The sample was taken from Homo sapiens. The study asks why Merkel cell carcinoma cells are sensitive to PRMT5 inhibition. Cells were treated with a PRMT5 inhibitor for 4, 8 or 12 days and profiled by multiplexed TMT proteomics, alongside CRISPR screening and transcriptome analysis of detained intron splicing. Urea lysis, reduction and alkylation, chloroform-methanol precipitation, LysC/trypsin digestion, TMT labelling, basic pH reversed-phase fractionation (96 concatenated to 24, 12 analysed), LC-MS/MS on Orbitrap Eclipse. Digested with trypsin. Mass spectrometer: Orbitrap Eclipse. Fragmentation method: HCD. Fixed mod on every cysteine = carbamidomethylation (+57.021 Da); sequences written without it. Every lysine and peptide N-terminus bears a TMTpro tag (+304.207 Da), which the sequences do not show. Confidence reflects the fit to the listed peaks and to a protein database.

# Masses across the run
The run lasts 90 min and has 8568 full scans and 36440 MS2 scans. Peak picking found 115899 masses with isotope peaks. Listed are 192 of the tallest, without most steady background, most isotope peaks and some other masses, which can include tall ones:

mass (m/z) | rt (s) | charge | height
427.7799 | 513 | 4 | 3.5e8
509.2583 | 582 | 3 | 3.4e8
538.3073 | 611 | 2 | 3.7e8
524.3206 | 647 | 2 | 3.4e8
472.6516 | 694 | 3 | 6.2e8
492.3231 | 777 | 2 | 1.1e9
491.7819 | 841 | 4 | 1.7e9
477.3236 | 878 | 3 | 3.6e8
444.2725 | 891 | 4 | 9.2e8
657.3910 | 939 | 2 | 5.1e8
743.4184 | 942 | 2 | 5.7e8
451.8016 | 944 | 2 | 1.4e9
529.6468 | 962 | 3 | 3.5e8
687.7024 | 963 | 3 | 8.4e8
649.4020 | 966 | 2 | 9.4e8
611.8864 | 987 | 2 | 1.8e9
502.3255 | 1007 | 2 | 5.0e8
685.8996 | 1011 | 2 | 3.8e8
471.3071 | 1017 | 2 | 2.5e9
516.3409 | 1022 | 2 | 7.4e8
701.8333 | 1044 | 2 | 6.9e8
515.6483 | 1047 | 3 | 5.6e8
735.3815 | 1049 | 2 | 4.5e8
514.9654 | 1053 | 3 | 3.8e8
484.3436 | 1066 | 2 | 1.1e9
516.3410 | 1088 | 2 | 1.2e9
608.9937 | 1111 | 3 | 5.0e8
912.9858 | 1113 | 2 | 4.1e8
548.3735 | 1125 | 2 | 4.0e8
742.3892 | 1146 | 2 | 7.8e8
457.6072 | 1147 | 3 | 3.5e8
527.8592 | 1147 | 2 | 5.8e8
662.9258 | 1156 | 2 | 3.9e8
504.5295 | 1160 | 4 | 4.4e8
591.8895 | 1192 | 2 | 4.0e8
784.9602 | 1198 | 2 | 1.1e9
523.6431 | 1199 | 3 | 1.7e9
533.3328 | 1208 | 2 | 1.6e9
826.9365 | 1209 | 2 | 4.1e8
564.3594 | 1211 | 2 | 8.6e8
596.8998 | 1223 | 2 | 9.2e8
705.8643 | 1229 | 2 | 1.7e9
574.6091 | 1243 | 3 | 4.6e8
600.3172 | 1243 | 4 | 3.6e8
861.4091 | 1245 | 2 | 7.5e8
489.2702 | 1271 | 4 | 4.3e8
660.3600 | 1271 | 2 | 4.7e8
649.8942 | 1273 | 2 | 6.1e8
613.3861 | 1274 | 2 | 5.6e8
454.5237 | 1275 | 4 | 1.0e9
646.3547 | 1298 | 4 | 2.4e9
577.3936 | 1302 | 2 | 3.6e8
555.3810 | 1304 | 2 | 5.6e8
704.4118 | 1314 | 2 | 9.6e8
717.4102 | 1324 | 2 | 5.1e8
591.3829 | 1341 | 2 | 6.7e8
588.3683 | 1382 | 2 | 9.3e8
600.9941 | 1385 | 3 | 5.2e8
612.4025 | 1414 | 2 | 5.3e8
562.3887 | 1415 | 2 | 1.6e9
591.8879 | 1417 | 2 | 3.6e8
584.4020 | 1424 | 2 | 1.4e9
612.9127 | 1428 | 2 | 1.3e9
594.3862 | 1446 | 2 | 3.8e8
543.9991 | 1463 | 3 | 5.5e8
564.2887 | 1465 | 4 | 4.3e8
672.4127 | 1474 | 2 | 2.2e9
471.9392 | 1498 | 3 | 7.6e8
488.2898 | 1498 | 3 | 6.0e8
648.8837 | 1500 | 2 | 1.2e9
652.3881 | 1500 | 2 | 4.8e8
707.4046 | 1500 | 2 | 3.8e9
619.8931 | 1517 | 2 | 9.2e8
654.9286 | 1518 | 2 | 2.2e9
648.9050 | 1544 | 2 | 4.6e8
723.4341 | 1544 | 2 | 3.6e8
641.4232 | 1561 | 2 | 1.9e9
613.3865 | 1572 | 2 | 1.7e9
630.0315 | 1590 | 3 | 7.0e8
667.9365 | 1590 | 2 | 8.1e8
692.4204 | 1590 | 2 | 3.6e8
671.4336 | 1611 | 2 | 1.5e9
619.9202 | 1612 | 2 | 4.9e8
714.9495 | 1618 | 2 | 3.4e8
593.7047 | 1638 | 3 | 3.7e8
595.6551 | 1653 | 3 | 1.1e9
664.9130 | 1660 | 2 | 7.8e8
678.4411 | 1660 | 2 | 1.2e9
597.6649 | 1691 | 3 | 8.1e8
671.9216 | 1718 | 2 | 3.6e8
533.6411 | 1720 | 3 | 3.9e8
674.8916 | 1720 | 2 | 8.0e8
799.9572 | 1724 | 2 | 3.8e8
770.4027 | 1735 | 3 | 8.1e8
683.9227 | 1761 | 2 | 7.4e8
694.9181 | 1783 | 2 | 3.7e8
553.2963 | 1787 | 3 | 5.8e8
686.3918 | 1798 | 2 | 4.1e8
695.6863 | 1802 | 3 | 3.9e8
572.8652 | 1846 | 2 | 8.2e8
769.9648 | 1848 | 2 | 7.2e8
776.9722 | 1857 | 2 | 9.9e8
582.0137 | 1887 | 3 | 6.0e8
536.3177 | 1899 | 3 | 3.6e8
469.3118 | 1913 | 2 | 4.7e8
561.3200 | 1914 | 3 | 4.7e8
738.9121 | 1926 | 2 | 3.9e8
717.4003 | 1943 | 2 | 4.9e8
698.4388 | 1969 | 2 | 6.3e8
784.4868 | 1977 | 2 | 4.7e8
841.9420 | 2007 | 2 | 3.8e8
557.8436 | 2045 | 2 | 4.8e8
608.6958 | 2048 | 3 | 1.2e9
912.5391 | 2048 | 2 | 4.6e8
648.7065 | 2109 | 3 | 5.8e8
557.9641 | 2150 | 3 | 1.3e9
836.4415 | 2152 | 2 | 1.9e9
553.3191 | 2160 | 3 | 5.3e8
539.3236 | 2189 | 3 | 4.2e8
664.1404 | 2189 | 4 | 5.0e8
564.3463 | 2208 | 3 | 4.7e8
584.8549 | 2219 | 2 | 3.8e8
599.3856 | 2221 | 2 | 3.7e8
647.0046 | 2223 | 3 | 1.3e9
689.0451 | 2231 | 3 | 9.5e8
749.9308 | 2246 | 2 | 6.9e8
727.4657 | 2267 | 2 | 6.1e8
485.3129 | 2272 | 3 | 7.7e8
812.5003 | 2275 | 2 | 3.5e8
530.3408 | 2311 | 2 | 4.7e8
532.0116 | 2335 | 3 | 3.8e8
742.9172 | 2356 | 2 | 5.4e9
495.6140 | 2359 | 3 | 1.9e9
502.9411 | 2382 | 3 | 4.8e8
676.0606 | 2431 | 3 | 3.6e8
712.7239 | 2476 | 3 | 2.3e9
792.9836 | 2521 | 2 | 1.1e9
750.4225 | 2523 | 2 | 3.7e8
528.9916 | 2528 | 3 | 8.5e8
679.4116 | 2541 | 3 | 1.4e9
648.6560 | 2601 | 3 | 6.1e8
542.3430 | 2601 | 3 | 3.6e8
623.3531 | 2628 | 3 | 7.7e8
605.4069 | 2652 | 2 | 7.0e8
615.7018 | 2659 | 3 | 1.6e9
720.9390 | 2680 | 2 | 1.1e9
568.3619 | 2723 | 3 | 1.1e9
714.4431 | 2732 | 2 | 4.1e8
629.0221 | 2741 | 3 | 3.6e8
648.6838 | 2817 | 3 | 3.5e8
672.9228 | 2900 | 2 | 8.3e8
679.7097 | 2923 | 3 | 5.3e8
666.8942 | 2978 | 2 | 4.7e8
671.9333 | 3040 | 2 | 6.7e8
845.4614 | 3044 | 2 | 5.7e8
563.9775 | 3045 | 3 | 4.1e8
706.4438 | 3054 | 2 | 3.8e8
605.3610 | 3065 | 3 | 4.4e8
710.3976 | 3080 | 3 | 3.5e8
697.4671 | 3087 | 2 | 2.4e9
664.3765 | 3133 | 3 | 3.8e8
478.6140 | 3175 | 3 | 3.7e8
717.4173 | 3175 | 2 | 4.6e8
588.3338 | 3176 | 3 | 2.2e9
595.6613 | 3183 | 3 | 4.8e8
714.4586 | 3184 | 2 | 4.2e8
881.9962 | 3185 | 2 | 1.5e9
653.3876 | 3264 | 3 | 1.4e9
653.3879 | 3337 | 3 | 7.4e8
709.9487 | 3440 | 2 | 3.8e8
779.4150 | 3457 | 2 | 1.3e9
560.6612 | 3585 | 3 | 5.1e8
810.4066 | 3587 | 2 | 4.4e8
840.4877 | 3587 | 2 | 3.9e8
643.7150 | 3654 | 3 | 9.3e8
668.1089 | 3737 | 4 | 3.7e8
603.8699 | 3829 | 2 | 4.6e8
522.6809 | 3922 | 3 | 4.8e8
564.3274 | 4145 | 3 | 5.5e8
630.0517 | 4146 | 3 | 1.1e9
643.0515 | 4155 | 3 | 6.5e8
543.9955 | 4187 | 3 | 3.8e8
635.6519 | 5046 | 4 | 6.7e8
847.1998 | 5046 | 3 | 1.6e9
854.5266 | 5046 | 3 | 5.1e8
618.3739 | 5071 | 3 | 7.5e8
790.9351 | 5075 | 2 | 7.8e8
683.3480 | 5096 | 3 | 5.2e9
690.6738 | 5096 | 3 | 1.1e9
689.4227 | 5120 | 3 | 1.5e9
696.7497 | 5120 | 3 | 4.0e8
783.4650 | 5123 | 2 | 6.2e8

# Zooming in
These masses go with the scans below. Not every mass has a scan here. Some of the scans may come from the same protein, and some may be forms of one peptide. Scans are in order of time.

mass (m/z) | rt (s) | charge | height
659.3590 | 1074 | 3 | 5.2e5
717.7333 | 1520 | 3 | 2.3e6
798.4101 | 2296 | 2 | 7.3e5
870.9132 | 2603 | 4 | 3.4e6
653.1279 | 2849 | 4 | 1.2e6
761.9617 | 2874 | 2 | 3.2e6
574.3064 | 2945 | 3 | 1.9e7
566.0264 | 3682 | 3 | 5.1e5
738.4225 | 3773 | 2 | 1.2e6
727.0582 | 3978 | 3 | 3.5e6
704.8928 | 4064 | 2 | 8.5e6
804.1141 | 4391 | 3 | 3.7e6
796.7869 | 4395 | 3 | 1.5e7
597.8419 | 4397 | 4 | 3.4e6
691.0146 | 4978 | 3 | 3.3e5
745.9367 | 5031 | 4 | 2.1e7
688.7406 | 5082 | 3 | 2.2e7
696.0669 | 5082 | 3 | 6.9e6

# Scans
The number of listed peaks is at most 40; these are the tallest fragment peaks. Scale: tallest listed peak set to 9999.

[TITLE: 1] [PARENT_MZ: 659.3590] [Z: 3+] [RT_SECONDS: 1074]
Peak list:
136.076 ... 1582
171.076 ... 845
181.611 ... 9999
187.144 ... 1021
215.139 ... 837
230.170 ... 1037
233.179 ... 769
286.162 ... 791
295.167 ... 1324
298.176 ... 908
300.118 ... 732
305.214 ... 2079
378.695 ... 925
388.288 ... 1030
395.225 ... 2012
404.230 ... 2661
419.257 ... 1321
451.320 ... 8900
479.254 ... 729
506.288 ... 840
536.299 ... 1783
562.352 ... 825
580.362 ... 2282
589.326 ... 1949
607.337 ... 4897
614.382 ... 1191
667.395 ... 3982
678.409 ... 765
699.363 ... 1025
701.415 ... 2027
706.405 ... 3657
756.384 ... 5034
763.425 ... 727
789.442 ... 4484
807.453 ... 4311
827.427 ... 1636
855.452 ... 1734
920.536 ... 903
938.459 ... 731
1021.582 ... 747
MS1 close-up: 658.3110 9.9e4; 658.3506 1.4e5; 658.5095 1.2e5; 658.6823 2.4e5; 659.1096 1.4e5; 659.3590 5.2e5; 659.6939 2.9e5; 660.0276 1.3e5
Interpreted peaks:
451.32  y1
607.34  b3
789.44  b5-H2O
807.45  b5
667.40  y3
706.41  b4
580.36  y2
305.21  intact tag
589.33  b3-H2O
827.43  y4
419.26  b1
187.14  internal-TL-CO
920.54  b6
506.29  b2
215.14  internal-TL
562.35  y2-H2O
678.41  a4
1021.58  b7
938.46  y5-NH3
Ranked matches:
#1 NSTVTLTQCSEK | 99%
Protein: Developmentally-regulated GTP-binding protein 2 (DRG2, P55039)

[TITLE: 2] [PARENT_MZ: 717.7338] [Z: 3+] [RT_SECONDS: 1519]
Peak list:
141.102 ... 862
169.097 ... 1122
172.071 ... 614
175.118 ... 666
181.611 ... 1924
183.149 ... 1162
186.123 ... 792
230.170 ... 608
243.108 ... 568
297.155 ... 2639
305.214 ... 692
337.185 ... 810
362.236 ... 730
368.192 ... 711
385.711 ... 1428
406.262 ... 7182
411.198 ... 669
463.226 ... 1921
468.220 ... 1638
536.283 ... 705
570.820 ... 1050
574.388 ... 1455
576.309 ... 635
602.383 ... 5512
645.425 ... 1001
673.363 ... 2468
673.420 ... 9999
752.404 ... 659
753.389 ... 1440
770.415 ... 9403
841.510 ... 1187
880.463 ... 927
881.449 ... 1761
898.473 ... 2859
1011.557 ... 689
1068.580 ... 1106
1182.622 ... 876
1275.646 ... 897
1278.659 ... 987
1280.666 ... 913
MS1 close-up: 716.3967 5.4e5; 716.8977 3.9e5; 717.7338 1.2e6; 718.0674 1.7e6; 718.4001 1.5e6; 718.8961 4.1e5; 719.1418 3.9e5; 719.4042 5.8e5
Interpreted peaks:
673.42  b4
770.42  y7
406.26  b1
602.38  b3
898.47  y8
297.16  internal-PAQ
673.36  y6
463.23  y4
881.45  y8-NH3
468.22  internal-PAQNG
574.39  a3
753.39  y7-NH3
385.71  y7++
841.51  b6
169.10  internal-AP
1068.58  y10
645.43  a4
880.46  y8-H2O
1182.62  y11
141.10  internal-AP-CO
337.19  y6++
368.19  internal-APAQ
305.21  intact tag
1011.56  y9
411.20  internal-PAQN
175.12  y1
752.40  y7-H2O
576.31  y5
172.07  internal-NG
243.11  internal-QN
Ranked matches:
#1 TPVAPAQNGIQPPISNSR | 99%
Protein: Tubulin--tyrosine ligase (TTL, Q8NG68)

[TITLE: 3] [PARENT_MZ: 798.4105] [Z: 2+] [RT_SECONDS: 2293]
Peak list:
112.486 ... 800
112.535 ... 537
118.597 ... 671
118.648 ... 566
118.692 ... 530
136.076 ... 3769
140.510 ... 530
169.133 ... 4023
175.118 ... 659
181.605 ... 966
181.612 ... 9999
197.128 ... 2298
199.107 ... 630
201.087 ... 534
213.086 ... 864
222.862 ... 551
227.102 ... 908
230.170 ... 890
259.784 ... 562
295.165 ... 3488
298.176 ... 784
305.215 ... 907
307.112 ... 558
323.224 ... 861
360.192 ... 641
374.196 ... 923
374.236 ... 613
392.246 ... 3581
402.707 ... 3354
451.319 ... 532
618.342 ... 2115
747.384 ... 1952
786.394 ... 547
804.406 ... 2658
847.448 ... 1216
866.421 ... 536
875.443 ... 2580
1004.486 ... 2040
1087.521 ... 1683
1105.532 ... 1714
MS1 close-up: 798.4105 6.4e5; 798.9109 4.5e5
Interpreted peaks:
169.13  internal-PV-CO
136.08  imm Y
392.25  b1
295.17  y2
804.41  b5
875.44  b6
197.13  internal-PV
618.34  b3
1004.49  b7
747.38  b4
1105.53  b8
1087.52  b8-H2O
847.45  a6
227.10  internal-PE
305.22  intact tag
298.18  internal-TPV
360.19  internal-PVY
199.11  internal-TP
786.39  b5-H2O
201.09  internal-AE
Ranked matches:
#1 SPEEGAETPVYL | 99%
Protein: Carbonyl reductase [NADPH] 1 (CBR1, P16152)

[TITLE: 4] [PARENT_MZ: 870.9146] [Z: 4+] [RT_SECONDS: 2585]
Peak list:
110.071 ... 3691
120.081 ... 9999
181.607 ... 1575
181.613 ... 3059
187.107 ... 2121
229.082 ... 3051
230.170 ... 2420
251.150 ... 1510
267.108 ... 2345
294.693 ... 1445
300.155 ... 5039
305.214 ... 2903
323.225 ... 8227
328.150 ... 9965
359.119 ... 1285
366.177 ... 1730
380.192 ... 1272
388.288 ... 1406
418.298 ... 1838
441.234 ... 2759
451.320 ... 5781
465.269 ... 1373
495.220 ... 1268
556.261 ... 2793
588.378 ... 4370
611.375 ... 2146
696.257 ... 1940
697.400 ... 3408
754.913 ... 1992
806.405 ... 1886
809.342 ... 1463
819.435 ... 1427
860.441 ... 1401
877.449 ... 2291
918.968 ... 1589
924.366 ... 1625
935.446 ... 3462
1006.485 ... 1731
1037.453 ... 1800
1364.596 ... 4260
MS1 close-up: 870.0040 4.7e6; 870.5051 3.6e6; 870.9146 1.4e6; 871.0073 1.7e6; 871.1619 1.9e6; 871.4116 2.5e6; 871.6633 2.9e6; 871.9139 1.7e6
Interpreted peaks: none
Ranked matches: unidentified

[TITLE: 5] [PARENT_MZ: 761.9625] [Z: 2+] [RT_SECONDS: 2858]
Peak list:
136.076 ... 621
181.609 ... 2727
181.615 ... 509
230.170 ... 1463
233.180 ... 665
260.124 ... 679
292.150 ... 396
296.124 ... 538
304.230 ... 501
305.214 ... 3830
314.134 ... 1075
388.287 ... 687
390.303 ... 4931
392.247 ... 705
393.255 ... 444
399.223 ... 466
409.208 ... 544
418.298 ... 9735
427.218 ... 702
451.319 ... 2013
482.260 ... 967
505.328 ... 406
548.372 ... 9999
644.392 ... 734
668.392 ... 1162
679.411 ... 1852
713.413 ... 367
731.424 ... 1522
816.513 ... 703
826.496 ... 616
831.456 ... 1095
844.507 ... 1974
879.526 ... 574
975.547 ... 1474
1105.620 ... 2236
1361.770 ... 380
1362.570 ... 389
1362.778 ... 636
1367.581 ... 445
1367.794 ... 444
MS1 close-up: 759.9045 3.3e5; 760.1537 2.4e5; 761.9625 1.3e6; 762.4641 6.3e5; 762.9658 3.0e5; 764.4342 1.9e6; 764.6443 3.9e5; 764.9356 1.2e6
Interpreted peaks:
548.37  y2
418.30  b1
390.30  a1
305.21  intact tag
1105.62  y7
451.32  y1
844.51  b5
679.41  y3
731.42  b4
975.55  b6
314.13  internal-PES
644.39  b3
816.51  a5
427.22  internal-PESL
826.50  b5-H2O
879.53  y5
296.12  internal-PES-H2O
713.41  b4-H2O
Ranked matches:
#1 LPESLMPK | 99%
Protein: RalBP1-associated Eps domain-containing protein 1 (REPS1, Q96D71)

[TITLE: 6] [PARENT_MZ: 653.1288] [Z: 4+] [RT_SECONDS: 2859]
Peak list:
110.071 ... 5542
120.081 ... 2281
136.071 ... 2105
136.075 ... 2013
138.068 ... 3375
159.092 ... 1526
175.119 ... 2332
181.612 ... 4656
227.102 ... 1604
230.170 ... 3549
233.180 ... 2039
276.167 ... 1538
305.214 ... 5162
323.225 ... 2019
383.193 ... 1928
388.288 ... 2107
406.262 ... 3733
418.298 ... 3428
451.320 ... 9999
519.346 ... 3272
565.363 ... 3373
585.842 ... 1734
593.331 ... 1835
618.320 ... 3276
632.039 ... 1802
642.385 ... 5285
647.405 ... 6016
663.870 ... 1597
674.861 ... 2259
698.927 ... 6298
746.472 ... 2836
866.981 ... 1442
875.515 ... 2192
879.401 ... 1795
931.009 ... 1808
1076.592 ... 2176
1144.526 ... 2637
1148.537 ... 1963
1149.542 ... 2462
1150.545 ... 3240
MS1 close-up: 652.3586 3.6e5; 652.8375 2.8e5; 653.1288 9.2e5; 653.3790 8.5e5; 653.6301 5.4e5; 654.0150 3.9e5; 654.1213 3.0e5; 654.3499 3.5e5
Interpreted peaks: none
Ranked matches: not identified

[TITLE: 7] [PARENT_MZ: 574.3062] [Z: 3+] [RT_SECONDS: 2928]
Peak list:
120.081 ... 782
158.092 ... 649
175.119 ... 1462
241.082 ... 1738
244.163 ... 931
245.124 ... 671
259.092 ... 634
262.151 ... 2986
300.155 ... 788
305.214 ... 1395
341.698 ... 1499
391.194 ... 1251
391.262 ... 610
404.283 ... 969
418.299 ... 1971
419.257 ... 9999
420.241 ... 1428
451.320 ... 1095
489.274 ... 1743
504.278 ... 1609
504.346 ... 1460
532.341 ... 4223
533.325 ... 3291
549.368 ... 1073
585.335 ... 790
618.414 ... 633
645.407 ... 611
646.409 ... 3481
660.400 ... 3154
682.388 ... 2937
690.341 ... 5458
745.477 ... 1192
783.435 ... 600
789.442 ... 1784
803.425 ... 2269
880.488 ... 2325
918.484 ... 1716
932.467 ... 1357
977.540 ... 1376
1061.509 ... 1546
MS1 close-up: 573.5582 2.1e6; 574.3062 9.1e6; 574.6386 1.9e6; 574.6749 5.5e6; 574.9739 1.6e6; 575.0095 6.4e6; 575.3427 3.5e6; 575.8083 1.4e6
Interpreted peaks:
419.26  b1
690.34  y6
532.34  b2
660.40  b3
262.15  y2
803.43  y7
789.44  b4
241.08  internal-EE-H2O
918.48  b5
504.28  y4
1061.51  y9
175.12  y1
504.35  a2
305.21  intact tag
932.47  y8
391.19  y3
300.16  internal-IDA
245.12  y2-NH3
158.09  y1-NH3
259.09  internal-EE
391.26  a1
Ranked matches:
#1 NLQEEIDALESR | 99%
Protein: Prefoldin subunit 4 (PFDN4, Q9NQP4)

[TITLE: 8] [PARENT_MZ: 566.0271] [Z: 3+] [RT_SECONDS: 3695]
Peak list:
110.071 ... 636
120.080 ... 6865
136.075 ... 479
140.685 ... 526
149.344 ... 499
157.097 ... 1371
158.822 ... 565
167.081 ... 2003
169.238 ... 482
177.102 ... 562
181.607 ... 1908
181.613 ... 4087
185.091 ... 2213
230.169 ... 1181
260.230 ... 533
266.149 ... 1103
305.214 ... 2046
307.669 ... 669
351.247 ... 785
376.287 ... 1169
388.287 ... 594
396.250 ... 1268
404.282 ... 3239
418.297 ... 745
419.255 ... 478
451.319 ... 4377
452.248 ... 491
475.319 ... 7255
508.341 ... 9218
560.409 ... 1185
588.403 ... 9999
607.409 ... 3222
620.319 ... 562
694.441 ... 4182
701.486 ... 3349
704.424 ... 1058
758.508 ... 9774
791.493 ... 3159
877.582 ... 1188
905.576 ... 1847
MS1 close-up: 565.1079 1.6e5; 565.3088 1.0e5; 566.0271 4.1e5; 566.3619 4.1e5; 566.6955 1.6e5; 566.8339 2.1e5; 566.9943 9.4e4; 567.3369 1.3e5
Interpreted peaks:
588.40  b3
758.51  b5
508.34  y2
475.32  b2
120.08  imm F
451.32  y1
694.44  y4
701.49  b4
404.28  b1
607.41  y3
791.49  y5
185.09  internal-PS
305.21  intact tag
167.08  internal-PS-H2O
905.58  b6
157.10  internal-VG
396.25  y5++
877.58  a6
560.41  a3
376.29  a1
Ranked matches:
#1 VALIGFPSVGK | 99%
Protein: Developmentally-regulated GTP-binding protein 2 (DRG2, P55039)

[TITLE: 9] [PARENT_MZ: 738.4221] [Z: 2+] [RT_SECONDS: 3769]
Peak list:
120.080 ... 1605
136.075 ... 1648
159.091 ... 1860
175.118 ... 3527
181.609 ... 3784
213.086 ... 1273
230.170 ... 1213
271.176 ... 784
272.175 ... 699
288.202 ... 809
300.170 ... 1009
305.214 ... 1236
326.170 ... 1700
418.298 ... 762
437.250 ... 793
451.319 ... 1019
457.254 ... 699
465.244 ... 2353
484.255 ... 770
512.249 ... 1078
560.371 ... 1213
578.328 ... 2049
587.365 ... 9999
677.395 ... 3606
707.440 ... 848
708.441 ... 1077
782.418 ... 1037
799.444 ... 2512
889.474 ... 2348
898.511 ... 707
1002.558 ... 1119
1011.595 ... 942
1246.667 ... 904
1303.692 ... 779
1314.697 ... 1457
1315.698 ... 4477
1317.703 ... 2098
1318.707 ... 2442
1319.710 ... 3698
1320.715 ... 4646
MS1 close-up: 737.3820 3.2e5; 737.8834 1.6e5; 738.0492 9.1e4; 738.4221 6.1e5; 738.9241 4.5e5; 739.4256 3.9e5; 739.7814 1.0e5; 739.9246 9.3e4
Interpreted peaks:
587.37  y4
677.40  b3
175.12  y1
799.44  y6
465.24  b1
889.47  b5
578.33  b2
159.09  imm W
326.17  internal-PDL
213.09  internal-PD
305.21  intact tag
1002.56  b6
512.25  internal-PDLW
782.42  y6-NH3
300.17  internal-LW
1011.60  y8
288.20  y2
437.25  a1
271.18  y2-NH3
898.51  y7
272.18  internal-LW-CO
457.25  y3-NH3
Ranked matches:
#1 CLVPDLWIR | 99%
Protein: Spliceosome associated factor 3, U4/U6 recycling protein (SART3, Q15020)

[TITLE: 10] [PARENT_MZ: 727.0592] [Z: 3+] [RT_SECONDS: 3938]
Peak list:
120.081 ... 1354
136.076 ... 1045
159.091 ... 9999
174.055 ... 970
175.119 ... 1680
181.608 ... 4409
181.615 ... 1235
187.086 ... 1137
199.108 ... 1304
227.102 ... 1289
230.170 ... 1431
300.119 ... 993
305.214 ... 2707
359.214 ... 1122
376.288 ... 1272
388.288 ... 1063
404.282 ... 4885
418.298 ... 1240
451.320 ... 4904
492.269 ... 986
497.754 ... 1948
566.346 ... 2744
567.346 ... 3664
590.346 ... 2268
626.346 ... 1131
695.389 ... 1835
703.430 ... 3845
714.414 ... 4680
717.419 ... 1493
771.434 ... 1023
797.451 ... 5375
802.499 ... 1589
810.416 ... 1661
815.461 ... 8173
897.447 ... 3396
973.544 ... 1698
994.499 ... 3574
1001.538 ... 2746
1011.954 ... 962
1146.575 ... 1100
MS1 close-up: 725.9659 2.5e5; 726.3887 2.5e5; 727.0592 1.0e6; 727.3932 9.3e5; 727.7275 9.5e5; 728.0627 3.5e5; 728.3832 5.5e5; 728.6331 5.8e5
Interpreted peaks:
159.09  imm W
815.46  b4
797.45  b4-H2O
451.32  y1
404.28  b1
714.41  b3
567.35  b2
994.50  y6
897.45  y5
1001.54  b5
566.35  y2
305.21  intact tag
497.75  y6++
695.39  y3
973.54  a5
810.42  y4
120.08  imm F
376.29  a1
136.08  imm Y
300.12  internal-PSD
Ranked matches:
#1 VYFTWLAPSDEDK | 99%
Protein: Beta-1,3-glucosyltransferase (B3GLCT, Q6Y288)

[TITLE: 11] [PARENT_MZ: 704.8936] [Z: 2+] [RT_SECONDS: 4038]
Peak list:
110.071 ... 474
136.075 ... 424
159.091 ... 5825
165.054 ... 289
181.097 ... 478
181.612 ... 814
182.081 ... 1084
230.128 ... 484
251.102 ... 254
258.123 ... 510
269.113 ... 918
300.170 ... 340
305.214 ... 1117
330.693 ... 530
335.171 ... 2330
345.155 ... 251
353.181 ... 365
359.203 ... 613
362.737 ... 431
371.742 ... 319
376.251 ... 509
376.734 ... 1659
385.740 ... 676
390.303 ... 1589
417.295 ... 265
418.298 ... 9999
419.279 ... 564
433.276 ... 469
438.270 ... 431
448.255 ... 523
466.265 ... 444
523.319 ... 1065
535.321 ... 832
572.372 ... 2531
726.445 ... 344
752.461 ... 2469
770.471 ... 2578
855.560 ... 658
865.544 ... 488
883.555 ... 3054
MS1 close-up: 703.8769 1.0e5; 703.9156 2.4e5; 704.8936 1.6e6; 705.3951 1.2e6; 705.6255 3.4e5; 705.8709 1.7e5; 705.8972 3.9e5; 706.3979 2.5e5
Interpreted peaks:
418.30  b1
159.09  imm W
883.56  b6
770.47  b5
572.37  b3
752.46  b5-H2O
390.30  a1
305.21  intact tag
182.08  y1
269.11  y2
855.56  a6
258.12  internal-WA
865.54  b6-H2O
230.13  internal-WA-CO
466.27  internal-PGPTL
136.08  imm Y
353.18  internal-PGPT
300.17  internal-LW
251.10  y2-H2O
345.16  internal-WAS
Ranked matches:
#1 LPGPTLWASY | 99%
Protein: Adenine phosphoribosyltransferase (APRT, P07741)

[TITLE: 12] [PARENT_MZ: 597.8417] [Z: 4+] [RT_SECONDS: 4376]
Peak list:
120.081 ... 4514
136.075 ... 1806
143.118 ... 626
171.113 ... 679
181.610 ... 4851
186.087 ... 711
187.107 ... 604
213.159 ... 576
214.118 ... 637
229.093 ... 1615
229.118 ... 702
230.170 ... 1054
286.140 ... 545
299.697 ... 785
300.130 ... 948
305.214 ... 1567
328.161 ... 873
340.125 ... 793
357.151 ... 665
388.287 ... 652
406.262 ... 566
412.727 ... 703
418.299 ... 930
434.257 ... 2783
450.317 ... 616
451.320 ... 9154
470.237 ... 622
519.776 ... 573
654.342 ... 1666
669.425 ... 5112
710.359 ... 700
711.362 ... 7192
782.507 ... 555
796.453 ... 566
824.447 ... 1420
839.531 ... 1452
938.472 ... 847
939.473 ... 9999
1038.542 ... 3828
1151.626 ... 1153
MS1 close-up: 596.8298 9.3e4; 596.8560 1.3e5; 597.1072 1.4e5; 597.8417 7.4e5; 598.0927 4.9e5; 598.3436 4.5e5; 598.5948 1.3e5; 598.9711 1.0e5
Interpreted peaks:
939.47  b6
451.32  y1
711.36  b4
669.43  y3
120.08  imm F
1038.54  b7
434.26  b1
136.08  imm Y
654.34  b3
229.09  internal-NN
305.21  intact tag
839.53  y5
824.45  b5
1151.63  b8
300.13  internal-NNA
328.16  internal-VNN
299.70  y2++
186.09  internal-NA
229.12  internal-LD
171.11  internal-GL
357.15  internal-NNAG
214.12  internal-VN
143.12  internal-GL-CO
213.16  internal-VL
406.26  a1
796.45  a5
782.51  y4
286.14  internal-GLD
Ranked matches:
#1 EYGGLDVLVNNAGIAFK | 99%
Protein: Carbonyl reductase [NADPH] 1 (CBR1, P16152)

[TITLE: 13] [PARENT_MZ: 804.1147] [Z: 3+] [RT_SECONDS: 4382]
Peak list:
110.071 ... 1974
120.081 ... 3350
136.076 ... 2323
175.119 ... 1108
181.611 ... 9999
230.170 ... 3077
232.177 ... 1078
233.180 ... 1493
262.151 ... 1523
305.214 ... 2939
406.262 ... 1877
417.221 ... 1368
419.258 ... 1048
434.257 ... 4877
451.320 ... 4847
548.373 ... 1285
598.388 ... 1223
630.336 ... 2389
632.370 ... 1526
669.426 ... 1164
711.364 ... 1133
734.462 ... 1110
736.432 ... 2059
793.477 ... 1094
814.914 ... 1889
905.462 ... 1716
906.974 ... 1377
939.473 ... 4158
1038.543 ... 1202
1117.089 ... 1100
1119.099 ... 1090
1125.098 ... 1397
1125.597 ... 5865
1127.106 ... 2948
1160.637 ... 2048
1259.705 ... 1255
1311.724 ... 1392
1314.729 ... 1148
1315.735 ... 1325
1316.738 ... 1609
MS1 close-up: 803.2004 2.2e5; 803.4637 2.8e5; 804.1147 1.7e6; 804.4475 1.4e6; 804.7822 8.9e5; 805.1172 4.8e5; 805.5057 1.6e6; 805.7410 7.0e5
Interpreted peaks: none
Ranked matches: no confident match

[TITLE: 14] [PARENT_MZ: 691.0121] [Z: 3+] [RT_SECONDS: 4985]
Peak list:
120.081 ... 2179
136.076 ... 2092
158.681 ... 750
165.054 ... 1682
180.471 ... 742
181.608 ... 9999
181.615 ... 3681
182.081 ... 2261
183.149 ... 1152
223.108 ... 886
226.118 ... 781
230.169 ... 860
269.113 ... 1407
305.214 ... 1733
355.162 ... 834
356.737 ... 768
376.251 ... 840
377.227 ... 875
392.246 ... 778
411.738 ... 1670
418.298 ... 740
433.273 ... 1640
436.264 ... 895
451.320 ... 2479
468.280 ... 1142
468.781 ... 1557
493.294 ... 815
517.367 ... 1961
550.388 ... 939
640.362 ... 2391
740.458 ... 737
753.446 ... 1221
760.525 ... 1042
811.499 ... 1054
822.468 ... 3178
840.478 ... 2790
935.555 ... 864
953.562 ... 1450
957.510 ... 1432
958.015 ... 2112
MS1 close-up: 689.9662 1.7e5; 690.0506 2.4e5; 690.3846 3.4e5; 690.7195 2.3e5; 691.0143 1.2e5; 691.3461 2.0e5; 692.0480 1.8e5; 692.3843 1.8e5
Interpreted peaks:
822.47  b5-H2O
840.48  b5
640.36  b3
182.08  y1
120.08  imm F
136.08  imm Y
305.21  intact tag
953.56  b6
269.11  y2
753.45  b4
935.56  b6-H2O
493.29  b2
392.25  b1
Ranked matches:
#1 STFLSLMTSTASEAASY | 99%
Protein: Developmentally-regulated GTP-binding protein 2 (DRG2, P55039)

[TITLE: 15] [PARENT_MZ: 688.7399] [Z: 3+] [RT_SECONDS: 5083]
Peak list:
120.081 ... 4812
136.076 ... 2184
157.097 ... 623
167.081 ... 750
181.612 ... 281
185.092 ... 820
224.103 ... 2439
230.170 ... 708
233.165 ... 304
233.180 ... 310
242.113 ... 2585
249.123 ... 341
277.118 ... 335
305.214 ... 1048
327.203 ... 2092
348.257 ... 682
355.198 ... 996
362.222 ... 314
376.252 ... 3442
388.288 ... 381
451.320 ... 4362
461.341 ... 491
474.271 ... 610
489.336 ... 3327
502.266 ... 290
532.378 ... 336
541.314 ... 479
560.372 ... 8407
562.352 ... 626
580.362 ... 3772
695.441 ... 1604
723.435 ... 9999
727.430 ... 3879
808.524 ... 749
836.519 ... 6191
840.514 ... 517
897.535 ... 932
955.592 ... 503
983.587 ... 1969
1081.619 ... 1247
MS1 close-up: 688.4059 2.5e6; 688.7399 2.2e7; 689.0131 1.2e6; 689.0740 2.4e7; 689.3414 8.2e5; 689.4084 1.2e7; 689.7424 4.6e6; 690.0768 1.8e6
Interpreted peaks:
723.44  b4
560.37  b3
836.52  b5
120.08  imm F
451.32  y1
727.43  y3
580.36  y2
376.25  b1
489.34  b2
242.11  internal-PSG
224.10  internal-PSG-H2O
136.08  imm Y
983.59  b6
695.44  a4
1081.62  y7
305.21  intact tag
355.20  internal-PSGL
897.54  y5
185.09  internal-PS
167.08  internal-PS-H2O
808.52  a5
348.26  a1
562.35  y2-H2O
157.10  internal-PS-CO
840.51  y4
955.59  a6
461.34  a2
541.31  y7++
249.12  internal-FE-CO
532.38  a3
277.12  internal-FE
502.27  internal-PSGLF
Ranked matches:
#1 AIAYLFPSGLFEK | 99%
Protein: Small ribosomal subunit protein uS9m (MRPS9, P82933)

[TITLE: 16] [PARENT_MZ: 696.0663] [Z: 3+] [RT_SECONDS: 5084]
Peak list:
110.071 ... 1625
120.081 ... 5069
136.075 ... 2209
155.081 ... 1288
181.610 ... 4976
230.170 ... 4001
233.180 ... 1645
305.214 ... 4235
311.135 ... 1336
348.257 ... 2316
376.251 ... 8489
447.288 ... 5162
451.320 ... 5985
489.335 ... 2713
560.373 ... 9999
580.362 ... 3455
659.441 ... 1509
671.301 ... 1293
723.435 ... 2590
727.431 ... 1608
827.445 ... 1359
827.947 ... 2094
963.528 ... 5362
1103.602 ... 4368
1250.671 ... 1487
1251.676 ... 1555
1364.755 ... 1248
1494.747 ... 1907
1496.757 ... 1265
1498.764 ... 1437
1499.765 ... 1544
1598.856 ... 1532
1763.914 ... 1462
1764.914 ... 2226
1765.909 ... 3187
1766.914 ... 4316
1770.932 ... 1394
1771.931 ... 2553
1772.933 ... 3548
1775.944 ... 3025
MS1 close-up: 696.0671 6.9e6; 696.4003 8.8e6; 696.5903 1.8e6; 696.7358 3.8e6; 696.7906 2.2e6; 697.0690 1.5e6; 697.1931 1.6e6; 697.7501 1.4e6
Interpreted peaks: none
Ranked matches: unidentified

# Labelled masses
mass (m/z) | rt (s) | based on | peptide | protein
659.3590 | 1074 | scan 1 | NSTVTLTQCSEK | DRG2
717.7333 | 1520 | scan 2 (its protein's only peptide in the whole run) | TPVAPAQNGIQPPISNSR | TTL (rests on one peptide)
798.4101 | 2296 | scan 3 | SPEEGAETPVYL | CBR1
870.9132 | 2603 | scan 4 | unlabelled | -
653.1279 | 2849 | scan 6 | unlabelled | -
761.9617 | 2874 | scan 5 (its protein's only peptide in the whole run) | LPESLMPK | REPS1 (rests on one peptide)
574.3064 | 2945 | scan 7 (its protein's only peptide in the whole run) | NLQEEIDALESR | PFDN4 (rests on one peptide)
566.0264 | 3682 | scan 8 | VALIGFPSVGK | DRG2
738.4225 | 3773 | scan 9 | CLVPDLWIR | SART3
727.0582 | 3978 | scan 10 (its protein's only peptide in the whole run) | VYFTWLAPSDEDK | B3GLCT (rests on one peptide)
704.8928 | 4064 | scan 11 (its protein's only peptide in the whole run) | LPGPTLWASY | APRT (rests on one peptide)
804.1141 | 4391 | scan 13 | unlabelled | -
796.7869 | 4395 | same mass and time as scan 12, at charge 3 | EYGGLDVLVNNAGIAFK | CBR1
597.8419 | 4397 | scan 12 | EYGGLDVLVNNAGIAFK | CBR1
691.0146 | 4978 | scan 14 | STFLSLMTSTASEAASY | DRG2
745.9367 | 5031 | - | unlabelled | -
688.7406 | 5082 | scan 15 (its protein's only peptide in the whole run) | AIAYLFPSGLFEK | MRPS9 (rests on one peptide)
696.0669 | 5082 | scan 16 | unlabelled | -

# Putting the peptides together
- Scans 1, 8 and 14: 3 peptides of Developmentally-regulated GTP-binding protein 2 (DRG2, P55039). These scans cover residues 65-92 and 190-201 of its 364 residues.
- Scans 3 and 12: 2 peptides of Carbonyl reductase [NADPH] 1 (CBR1, P16152). These scans cover residues 80-96 and 243-254 of its 277 residues.